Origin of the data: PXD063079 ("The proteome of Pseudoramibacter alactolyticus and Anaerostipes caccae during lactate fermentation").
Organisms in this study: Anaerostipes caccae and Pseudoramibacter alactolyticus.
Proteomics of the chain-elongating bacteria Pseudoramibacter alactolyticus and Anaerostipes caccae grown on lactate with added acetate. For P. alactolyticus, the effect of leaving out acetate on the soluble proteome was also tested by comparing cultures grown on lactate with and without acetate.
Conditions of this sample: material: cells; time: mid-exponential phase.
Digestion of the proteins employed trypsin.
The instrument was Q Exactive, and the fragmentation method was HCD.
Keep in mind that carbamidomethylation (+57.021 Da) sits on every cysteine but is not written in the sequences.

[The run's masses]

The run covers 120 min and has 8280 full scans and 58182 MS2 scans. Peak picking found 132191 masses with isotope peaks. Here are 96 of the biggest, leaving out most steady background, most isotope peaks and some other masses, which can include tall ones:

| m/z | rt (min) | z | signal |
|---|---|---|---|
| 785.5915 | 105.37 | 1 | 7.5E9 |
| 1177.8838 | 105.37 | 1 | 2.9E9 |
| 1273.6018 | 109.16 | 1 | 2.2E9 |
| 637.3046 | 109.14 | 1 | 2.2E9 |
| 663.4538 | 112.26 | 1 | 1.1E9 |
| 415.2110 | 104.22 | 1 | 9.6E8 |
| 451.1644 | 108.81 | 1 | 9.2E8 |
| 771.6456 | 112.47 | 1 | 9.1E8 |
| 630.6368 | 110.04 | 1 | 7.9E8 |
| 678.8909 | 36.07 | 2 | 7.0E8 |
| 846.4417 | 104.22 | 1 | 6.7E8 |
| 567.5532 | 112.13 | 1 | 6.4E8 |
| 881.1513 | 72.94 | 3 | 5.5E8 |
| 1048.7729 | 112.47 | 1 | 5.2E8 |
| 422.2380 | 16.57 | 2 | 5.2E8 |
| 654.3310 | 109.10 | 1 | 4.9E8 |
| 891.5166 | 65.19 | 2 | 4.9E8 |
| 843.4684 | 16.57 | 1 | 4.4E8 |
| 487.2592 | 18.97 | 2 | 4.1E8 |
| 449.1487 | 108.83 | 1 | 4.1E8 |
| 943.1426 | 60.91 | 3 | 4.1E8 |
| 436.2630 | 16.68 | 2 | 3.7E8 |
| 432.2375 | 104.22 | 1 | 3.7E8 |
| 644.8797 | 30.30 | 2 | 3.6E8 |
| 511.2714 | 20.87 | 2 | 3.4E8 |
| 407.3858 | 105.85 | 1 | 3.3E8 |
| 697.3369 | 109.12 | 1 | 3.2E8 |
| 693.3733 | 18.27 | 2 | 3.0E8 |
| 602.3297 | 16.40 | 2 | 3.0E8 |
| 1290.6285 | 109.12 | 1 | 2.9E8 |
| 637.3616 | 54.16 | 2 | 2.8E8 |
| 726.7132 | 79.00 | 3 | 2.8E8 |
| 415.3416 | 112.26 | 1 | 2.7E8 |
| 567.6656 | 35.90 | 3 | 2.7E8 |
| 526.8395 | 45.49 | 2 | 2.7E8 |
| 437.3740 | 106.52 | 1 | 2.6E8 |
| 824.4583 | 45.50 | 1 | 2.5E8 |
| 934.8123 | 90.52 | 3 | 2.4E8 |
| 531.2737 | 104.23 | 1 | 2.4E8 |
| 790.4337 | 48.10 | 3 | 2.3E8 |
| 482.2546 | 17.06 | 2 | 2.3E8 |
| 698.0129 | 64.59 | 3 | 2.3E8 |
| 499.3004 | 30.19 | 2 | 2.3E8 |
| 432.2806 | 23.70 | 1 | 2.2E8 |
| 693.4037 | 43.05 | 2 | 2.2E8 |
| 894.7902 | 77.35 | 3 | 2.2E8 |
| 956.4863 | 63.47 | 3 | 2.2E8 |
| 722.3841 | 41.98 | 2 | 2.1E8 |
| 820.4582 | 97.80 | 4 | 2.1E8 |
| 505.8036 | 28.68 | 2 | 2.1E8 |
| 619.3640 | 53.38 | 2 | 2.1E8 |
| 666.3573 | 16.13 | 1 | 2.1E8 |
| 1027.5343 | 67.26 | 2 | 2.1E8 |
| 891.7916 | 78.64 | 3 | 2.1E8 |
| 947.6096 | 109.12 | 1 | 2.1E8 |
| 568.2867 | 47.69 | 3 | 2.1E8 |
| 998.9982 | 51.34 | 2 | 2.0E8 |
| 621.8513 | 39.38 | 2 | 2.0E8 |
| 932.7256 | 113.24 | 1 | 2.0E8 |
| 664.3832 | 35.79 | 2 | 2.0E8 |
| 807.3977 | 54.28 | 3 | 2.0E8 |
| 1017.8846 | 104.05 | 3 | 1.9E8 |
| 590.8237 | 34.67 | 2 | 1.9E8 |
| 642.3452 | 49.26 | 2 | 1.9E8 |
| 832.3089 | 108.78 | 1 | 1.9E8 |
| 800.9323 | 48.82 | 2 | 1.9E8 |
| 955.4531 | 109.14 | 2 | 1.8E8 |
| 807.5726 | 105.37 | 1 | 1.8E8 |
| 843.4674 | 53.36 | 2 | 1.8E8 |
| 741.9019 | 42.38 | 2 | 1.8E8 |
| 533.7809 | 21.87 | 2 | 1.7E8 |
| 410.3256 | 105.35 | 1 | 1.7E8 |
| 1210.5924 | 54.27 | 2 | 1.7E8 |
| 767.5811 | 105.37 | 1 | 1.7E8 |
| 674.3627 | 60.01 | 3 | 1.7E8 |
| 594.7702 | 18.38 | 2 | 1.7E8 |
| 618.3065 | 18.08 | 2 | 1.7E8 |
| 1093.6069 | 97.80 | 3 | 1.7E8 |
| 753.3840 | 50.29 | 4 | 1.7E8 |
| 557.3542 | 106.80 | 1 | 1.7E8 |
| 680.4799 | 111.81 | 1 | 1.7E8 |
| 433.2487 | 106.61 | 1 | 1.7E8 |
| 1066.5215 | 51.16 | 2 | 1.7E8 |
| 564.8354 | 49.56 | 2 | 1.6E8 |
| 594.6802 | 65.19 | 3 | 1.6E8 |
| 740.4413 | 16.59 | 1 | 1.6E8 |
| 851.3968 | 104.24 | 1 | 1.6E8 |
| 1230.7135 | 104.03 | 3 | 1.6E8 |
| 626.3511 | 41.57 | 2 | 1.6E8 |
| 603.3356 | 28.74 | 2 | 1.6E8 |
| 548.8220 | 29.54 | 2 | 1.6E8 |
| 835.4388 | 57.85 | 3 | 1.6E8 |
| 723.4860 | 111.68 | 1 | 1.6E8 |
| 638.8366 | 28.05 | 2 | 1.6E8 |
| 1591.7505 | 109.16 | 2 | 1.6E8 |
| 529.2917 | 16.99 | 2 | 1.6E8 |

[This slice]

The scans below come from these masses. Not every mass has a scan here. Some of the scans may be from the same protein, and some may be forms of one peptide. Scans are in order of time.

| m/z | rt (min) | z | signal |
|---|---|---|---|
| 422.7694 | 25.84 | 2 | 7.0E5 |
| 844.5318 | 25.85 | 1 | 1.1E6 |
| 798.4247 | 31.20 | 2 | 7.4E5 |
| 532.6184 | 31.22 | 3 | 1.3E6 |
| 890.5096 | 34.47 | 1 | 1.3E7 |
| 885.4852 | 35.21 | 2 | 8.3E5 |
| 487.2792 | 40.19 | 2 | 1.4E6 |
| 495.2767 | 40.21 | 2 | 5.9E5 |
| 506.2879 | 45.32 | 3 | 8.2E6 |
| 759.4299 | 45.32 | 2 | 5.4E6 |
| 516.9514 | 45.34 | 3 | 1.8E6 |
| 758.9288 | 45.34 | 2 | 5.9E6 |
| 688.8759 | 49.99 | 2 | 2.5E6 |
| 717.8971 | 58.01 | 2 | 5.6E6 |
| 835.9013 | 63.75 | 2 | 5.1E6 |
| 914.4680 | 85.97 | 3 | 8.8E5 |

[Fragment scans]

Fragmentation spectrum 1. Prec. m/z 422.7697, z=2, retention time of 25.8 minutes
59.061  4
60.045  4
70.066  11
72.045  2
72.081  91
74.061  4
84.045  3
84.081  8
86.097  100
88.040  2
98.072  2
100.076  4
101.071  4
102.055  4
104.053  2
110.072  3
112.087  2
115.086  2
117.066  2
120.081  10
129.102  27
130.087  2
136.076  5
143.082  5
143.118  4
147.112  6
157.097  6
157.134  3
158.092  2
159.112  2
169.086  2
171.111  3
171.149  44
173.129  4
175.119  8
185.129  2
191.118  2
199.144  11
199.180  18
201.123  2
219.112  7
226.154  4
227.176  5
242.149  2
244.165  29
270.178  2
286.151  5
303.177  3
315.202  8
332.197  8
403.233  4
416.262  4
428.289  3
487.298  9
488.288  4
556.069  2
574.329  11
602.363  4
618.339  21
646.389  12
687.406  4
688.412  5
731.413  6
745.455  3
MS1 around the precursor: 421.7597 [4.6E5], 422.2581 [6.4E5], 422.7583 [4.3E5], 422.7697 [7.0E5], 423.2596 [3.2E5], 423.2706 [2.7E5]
Annotation: {"y1 +K": 147.112, "y2 +P": 244.165, "y3 +A": 315.202, "y4 +I": 428.289, "y6 +AF": 646.389, "y7 +V": 745.455, "b2 +VV": 199.144, "b3 +A": 270.178, "y1-H2O": 129.102, "y1-NH3": 130.087, "y2-H2O": 226.154, "a2": 171.149, "VA-CO internal": 143.118, "IA-CO internal": 157.134, "VA internal": 171.111, "IA internal": 185.129, "AF-CO internal": 191.118, "AF internal": 219.112, "AFI internal": 332.197, "AFIA internal": 403.233, "imm P": 70.066, "imm V": 72.081, "imm K-NH3": 84.081, "imm L/I": 86.097, "imm F": 120.081}
Candidates, best first:
1) VVAFIAPK, very strong
Source protein: Riboflavin biosynthesis protein RibD (ribD, E6MEE2)

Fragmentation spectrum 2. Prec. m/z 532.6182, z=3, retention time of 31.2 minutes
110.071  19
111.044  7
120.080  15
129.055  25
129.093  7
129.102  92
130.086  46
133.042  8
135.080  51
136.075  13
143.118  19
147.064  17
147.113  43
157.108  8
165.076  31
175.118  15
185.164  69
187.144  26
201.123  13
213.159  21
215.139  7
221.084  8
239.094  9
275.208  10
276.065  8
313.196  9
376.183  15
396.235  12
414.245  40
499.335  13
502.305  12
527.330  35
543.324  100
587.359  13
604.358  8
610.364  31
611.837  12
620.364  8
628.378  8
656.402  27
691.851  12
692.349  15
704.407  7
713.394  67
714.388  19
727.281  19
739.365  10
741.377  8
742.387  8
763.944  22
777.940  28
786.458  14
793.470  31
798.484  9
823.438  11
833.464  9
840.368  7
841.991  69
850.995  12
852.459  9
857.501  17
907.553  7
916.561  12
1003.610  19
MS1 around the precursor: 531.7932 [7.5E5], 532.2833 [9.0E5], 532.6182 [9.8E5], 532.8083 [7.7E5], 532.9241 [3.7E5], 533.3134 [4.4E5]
Annotation: {"y1 +R": 175.118, "y5": 543.324, "y6 +I": 656.402, "y7 +H": 793.470, "y11^2": 611.837, "y12^2 +C": 691.851, "y13^2 +V": 741.377, "b2 +IV": 213.159, "y1-H2O": 157.108, "a2": 185.164, "imm H": 110.071, "imm C(cam)": 133.042, "y12^2 isotope": 692.349}
Candidates, best first:
1) IVCDSNLHIPLASR with an M+1 precursor, very strong
Source protein: Riboflavin biosynthesis protein RibD (ribD, E6MEE2)

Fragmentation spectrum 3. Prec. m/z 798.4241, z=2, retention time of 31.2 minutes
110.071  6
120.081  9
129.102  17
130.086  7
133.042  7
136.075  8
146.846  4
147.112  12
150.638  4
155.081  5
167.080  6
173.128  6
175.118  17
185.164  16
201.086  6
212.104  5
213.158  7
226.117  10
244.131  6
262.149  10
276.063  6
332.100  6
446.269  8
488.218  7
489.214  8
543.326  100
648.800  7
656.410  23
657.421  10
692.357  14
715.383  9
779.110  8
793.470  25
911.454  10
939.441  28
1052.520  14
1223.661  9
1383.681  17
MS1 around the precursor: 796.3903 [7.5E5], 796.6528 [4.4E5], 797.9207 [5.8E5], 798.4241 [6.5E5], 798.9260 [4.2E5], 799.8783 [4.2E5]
Annotation: {"y1 +R": 175.118, "y2 +S": 262.149, "y4 +LA": 446.269, "y5 +P": 543.326, "y6 +I": 656.410, "y7 +H": 793.470, "b2 +IV": 213.158, "b4 +CD": 488.218, "b8": 939.441, "b9 +I": 1052.520, "a2": 185.164, "CD internal": 276.063, "imm H": 110.071, "imm C(cam)": 133.042}
Candidates, best first:
1) IVCDSNLHIPLASR with an M+1 precursor, very strong
Source protein: Riboflavin biosynthesis protein RibD (ribD, E6MEE2)

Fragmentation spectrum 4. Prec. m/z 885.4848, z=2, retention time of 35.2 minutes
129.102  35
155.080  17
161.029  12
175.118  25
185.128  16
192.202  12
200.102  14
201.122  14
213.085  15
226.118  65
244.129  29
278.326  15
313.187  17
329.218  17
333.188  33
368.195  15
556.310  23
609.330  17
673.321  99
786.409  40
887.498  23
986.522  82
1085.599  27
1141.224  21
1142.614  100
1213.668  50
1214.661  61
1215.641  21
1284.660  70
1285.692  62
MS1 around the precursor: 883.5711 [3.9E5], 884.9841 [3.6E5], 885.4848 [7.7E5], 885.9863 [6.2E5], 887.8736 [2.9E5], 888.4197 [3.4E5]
Annotation: {"y1 +R": 175.118, "y3 +GT": 333.188, "y7": 673.321, "y8 +L": 786.409, "y10 +TV": 986.522, "y11 +V": 1085.599, "y12 +G": 1142.614, "b3 +ATA": 244.129, "b6 +LQA": 556.310, "b2-H2O": 155.080, "b3-H2O": 226.118, "b7-H2O": 609.330, "AL internal": 185.128, "QA internal": 200.102, "VT internal": 201.122, "ALQ internal": 313.187}
Candidates, best first:
1) ATALQAAGVTVLPAGDGTR with an M+1 precursor, very strong
Source protein: Riboflavin biosynthesis protein RibD (ribD, E6MEE2)

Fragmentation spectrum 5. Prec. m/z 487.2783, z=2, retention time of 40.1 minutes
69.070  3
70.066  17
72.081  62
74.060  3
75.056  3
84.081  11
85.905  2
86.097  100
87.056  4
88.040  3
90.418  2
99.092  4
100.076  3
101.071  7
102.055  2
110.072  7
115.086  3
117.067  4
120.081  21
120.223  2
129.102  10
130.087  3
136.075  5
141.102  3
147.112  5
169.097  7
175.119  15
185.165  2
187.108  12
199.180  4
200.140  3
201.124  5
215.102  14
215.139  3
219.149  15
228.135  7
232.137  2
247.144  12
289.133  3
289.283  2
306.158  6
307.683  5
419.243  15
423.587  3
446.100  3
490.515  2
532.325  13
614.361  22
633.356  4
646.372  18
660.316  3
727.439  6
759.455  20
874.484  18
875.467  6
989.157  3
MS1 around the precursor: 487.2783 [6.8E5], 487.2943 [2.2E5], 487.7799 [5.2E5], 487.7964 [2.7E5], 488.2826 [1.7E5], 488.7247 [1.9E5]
Annotation: {"y1 +R": 175.119, "y2 +M": 306.158, "y3 +L": 419.243, "y4 +I": 532.325, "y5 +N": 646.372, "y6 +L": 759.455, "y7 +D": 874.484, "b2 +VD": 215.102, "y2-NH3": 289.133, "a2": 187.108, "LN-CO internal": 200.140, "LN internal": 228.135, "imm V": 72.081, "imm L/I": 86.097, "imm N": 87.056, "imm D": 88.040}
Candidates, best first:
1) VDLNILMR, very strong
Source protein: Riboflavin biosynthesis protein RibD (ribD, E6MEE2)

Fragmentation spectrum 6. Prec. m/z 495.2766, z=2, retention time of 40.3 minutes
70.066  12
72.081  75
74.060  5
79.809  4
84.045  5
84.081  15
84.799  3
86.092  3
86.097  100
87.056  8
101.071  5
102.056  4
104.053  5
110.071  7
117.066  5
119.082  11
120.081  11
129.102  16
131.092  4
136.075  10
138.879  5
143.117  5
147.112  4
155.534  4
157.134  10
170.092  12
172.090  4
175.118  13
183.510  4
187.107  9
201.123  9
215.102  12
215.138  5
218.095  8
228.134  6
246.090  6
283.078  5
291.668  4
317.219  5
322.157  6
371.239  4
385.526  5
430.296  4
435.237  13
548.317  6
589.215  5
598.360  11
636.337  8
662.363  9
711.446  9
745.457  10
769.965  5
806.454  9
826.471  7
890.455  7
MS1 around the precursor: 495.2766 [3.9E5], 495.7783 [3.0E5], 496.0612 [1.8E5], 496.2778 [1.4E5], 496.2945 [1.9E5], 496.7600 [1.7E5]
Against scan 5, the neutral mass is about 16.00 Da heavier. The peaks in common include that scan's b2 and y1. Moved by the same mass: scan 5's y2 to 322.157, y3 to 435.237, y4 to 548.317, y5 to 662.363.
Annotation: {"y1 +R": 175.118, "y2 +M[Oxidation]": 322.157, "y3 +L": 435.237, "y4 +I": 548.317, "y5 +N": 662.363, "b2 +VD": 215.102, "y3-CH4SO": 371.239, "y6-CH4SO": 711.446, "y7-CH4SO": 826.471, "a2": 187.107, "LN internal": 228.134, "imm V": 72.081, "imm L/I": 86.097, "imm N": 87.056, "imm M": 104.053}
Candidates, best first:
1) VDLNILM[Oxidation]R, very strong
Source protein: Riboflavin biosynthesis protein RibD (ribD, E6MEE2)

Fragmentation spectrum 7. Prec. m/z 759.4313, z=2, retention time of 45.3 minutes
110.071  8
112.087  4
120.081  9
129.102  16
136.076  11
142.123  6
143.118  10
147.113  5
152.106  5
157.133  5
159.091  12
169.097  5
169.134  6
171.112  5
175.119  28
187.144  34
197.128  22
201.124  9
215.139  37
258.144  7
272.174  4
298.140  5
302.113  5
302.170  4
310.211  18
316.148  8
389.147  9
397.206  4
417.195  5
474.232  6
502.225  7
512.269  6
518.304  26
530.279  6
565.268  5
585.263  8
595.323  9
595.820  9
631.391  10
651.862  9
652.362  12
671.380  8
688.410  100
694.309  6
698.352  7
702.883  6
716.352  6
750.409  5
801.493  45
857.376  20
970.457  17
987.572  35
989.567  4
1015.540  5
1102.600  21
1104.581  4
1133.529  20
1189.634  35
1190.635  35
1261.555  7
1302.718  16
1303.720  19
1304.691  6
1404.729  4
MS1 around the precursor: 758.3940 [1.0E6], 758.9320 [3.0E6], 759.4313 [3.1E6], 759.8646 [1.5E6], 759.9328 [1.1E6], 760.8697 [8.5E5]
Annotation: {"y1 +R": 175.119, "y4 +SQK": 518.304, "y5 +I": 631.391, "y6 +G": 688.410, "y7 +I": 801.493, "y8 +W": 987.572, "y9 +D": 1102.600, "y10 +S": 1189.634, "y10^2": 595.323, "y11 +L": 1302.718, "y11^2": 651.862, "b2 +LT": 215.139, "b5 +LSD": 530.279, "y6-NH3": 671.380, "b2-H2O": 197.128, "b3-H2O": 310.211, "b5-H2O": 512.269, "b6-H2O": 698.352, "a2": 187.144, "p-NH3^2": 750.409, "IG-CO internal": 143.118, "IG internal": 171.112, "LS internal": 201.124, "GIS internal": 258.144, "LSD-H2O internal": 298.140, "DW internal": 302.113, "TLS internal": 302.170, "LSD internal": 316.148, "SDW internal": 389.147, "TLSD internal": 417.195, "imm R-NH3": 112.087, "imm W": 159.091, "y10^2 isotope": 595.820, "y11^2 isotope": 652.362, "y10 isotope": 1190.635, "y11 isotope": 1303.720}
Candidates, best first:
1) LTLSDWIGISQKR with an M+1 precursor, very strong
Source protein: Carbon starvation protein CstA (HMP0721_0156, E6MDS3)

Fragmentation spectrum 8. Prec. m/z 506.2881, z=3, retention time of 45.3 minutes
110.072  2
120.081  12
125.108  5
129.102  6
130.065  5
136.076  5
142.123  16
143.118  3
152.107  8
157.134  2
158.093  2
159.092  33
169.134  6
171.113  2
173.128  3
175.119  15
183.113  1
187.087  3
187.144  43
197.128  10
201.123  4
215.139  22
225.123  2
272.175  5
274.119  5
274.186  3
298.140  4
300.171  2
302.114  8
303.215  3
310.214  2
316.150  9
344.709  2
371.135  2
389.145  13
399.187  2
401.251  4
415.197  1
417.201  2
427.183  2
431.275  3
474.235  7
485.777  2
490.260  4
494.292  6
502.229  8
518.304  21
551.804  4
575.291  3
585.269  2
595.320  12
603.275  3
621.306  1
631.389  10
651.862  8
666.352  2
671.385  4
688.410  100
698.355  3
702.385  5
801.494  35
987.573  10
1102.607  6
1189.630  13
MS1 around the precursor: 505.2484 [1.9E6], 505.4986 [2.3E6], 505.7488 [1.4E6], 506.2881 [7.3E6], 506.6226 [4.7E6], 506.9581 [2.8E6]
Annotation: {"y1 +R": 175.119, "y2 +K": 303.215, "y3 +Q": 431.275, "y4 +S": 518.304, "y5 +I": 631.389, "y6 +G": 688.410, "y6^2": 344.709, "y7 +I": 801.494, "y7^2": 401.251, "y8 +W": 987.573, "y8^2": 494.292, "y9 +D": 1102.607, "y9^2": 551.804, "y10 +S": 1189.630, "y10^2": 595.320, "y11^2 +L": 651.862, "y12^2 +T": 702.385, "b2 +LT": 215.139, "y1-NH3": 158.093, "y6-NH3": 671.385, "y8-NH3^2": 485.777, "b2-H2O": 197.128, "b3-H2O": 310.214, "b6-H2O": 698.355, "a2": 187.144, "IG-CO internal": 143.118, "IG internal": 171.113, "LS-CO internal": 173.128, "LS-H2O internal": 183.113, "LS internal": 201.123, "WI-CO internal": 272.175, "DW-CO internal": 274.119, "LSD-H2O internal": 298.140, "WI internal": 300.171, "DW internal": 302.114, "LSD internal": 316.150, "SDW-H2O internal": 371.135, "SDW internal": 389.145, "DWI internal": 415.197, "TLSD internal": 417.201, "LSDW internal": 502.229, "imm W": 159.092}
Candidates, best first:
1) LTLSDWIGISQKR, very strong
Source protein: Carbon starvation protein CstA (HMP0721_0156, E6MDS3)

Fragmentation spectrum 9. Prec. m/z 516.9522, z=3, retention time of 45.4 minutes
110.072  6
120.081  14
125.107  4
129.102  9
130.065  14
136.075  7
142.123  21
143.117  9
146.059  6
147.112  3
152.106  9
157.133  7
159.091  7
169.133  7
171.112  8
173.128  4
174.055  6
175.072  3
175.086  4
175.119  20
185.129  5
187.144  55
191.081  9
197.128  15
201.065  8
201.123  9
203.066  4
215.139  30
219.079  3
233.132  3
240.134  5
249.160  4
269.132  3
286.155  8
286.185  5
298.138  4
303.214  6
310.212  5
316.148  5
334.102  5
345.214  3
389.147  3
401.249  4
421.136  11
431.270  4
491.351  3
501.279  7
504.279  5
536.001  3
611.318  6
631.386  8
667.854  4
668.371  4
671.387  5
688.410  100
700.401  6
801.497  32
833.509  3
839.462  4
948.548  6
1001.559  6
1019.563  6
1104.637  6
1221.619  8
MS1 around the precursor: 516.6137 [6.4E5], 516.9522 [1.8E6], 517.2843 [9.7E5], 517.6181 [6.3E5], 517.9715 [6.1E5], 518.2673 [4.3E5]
Relative to scan 8, the neutral mass is about 31.99 Da heavier. The peaks in common include scan 8's b2, y1, y2, y3, y5, y6, y7 and y7^2. Moved by the same mass, divided by the ion's charge: that scan's y8 to 1019.563, y10 to 1221.619, y10^2 to 611.318, y11^2 to 667.854.
Annotation: {"y1 +R": 175.119, "y2 +K": 303.214, "y3 +Q": 431.270, "y5 +IS": 631.386, "y6 +G": 688.410, "y7 +I": 801.497, "y7^2": 401.249, "y8 +W[Dioxidation]": 1019.563, "y10 +SD": 1221.619, "y10^2": 611.318, "y11^2 +L": 667.854, "b2 +LT": 215.139, "y2-NH3": 286.185, "y4-NH3": 501.279, "y6-NH3": 671.387, "y8-H2O": 1001.559, "b2-H2O": 197.128, "b3-H2O": 310.212, "a2": 187.144, "IG-CO internal": 143.117, "IG internal": 171.112, "LS-CO internal": 173.128, "SD-CO internal": 175.072, "LS internal": 201.123, "SD internal": 203.066, "LSD-H2O internal": 298.138, "LSD internal": 316.148, "DW[Dioxidation] internal": 334.102, "SDW[Dioxidation] internal": 421.136, "imm W": 159.091}
Candidates, best first:
1) LTLSDW[Dioxidation]IGISQKR, strong
Source protein: Carbon starvation protein CstA (HMP0721_0156, E6MDS3)

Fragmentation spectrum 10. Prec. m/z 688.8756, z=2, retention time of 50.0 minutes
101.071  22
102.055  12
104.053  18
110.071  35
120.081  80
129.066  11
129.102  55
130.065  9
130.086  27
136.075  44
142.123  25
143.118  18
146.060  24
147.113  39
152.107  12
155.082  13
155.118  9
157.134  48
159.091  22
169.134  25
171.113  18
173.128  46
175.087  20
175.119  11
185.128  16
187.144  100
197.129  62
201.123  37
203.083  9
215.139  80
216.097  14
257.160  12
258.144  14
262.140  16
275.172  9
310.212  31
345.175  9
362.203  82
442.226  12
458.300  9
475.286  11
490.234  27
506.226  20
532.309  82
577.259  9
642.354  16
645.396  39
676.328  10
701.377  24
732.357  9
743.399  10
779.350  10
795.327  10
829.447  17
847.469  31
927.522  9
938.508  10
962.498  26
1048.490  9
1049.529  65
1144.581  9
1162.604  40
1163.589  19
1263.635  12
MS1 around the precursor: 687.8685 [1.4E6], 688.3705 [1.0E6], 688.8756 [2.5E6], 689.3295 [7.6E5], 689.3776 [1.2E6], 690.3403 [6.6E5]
Against scan 8, this peptide measures about 140.11 Da lighter. The peaks in common include that scan's b2. Moved by the same mass: scan 8's y8 to 847.469 (y7 here), y9 to 962.498 (y8 here), y10 to 1049.529 (y9 here).
Annotation: {"y1 +K": 147.113, "y2 +Q": 275.172, "y3 +S": 362.203, "y4 +I": 475.286, "y5 +G": 532.309, "y6 +I": 645.396, "y7 +W[Oxidation]": 847.469, "y8 +D": 962.498, "y9 +S": 1049.529, "y10 +L": 1162.604, "b2 +LT": 215.139, "b6": 732.357, "y1-H2O": 129.102, "y1-NH3": 130.086, "y2-H2O": 257.160, "y2-NH3": 258.144, "y3-NH3": 345.175, "b2-H2O": 197.129, "b3-H2O": 310.212, "a2": 187.144, "IG-CO internal": 143.118, "IG internal": 171.113, "LS-CO internal": 173.128, "LS internal": 201.123, "SQ internal": 216.097, "imm Q": 101.071, "imm W": 159.091}
Candidates, best first:
1) LTLSDW[Oxidation]IGISQK, strong
Source protein: Carbon starvation protein CstA (HMP0721_0156, E6MDS3)

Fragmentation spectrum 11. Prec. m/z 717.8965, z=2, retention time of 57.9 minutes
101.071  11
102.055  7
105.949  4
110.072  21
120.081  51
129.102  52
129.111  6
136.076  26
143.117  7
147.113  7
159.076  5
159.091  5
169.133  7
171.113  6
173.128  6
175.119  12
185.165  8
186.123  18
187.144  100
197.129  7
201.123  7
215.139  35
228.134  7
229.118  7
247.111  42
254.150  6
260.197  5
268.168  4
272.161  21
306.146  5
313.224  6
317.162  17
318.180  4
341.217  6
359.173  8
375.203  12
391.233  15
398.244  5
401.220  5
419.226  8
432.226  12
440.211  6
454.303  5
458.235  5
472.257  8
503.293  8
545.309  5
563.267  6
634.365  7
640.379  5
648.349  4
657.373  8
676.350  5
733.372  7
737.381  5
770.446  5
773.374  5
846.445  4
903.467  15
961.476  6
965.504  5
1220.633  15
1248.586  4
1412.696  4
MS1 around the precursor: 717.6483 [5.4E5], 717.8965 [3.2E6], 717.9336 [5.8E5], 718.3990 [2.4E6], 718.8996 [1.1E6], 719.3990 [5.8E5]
Annotation: none
Candidates, best first: unassigned

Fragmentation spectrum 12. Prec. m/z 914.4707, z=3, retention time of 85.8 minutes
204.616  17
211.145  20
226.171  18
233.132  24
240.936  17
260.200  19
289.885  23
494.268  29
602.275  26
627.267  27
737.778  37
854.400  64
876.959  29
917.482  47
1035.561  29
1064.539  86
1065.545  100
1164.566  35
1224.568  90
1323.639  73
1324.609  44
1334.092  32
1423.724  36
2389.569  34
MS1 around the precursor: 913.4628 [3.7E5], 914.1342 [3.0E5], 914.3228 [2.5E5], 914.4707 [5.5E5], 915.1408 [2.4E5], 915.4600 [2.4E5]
Annotation: {"y4": 494.268, "y8": 854.400, "y10 +PI": 1064.539, "y11 +C": 1224.568, "y12 +V": 1323.639, "b10": 917.482, "PI internal": 211.145, "y10 isotope": 1065.545}
Candidates, best first:
1) TM[Oxidation]GSAGVILAMIGVVVCPITSGDTAFR with an M+2 precursor, weak
Source protein: Carbon starvation protein CstA (HMP0721_0156, E6MDS3), if the peptide is right

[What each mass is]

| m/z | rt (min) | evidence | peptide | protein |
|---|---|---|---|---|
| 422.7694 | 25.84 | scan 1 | VVAFIAPK | ribD |
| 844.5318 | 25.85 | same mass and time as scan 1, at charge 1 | VVAFIAPK | ribD |
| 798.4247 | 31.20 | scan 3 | IVCDSNLHIPLASR with an M+1 precursor | ribD |
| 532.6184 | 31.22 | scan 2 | IVCDSNLHIPLASR with an M+1 precursor | ribD |
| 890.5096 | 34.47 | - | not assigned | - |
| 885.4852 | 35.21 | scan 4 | ATALQAAGVTVLPAGDGTR with an M+1 precursor | ribD |
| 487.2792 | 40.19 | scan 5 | VDLNILMR | ribD |
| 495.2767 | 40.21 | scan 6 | VDLNILM[Oxidation]R | ribD |
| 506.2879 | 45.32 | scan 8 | LTLSDWIGISQKR | Carbon starvation protein CstA (E6MDS3) |
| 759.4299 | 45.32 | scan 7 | LTLSDWIGISQKR with an M+1 precursor | Carbon starvation protein CstA (E6MDS3) |
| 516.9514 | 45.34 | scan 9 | LTLSDW[Dioxidation]IGISQKR | Carbon starvation protein CstA (E6MDS3) |
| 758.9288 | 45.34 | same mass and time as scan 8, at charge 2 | LTLSDWIGISQKR | Carbon starvation protein CstA (E6MDS3) |
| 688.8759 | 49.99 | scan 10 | LTLSDW[Oxidation]IGISQK | Carbon starvation protein CstA (E6MDS3) |
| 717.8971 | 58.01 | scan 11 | not assigned | - |
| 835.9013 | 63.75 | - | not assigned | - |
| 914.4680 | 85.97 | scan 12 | TM[Oxidation]GSAGVILAMIGVVVCPITSGDTAFR with an M+2 precursor (uncertain) | Carbon starvation protein CstA (E6MDS3), if the peptide is right |

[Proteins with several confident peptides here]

- Scans 1, 2, 3, 4, 5 and 6: 4 peptides of Riboflavin biosynthesis protein RibD (ribD, E6MEE2). These scans cover residues 227-240, 264-290 and 321-328 of its 374 residues.
- Scans 7, 8, 9 and 10: 2 peptides of Carbon starvation protein CstA (HMP0721_0156, E6MDS3). These scans cover residues 353-365 of its 497 residues. Scan 12 may belong here too.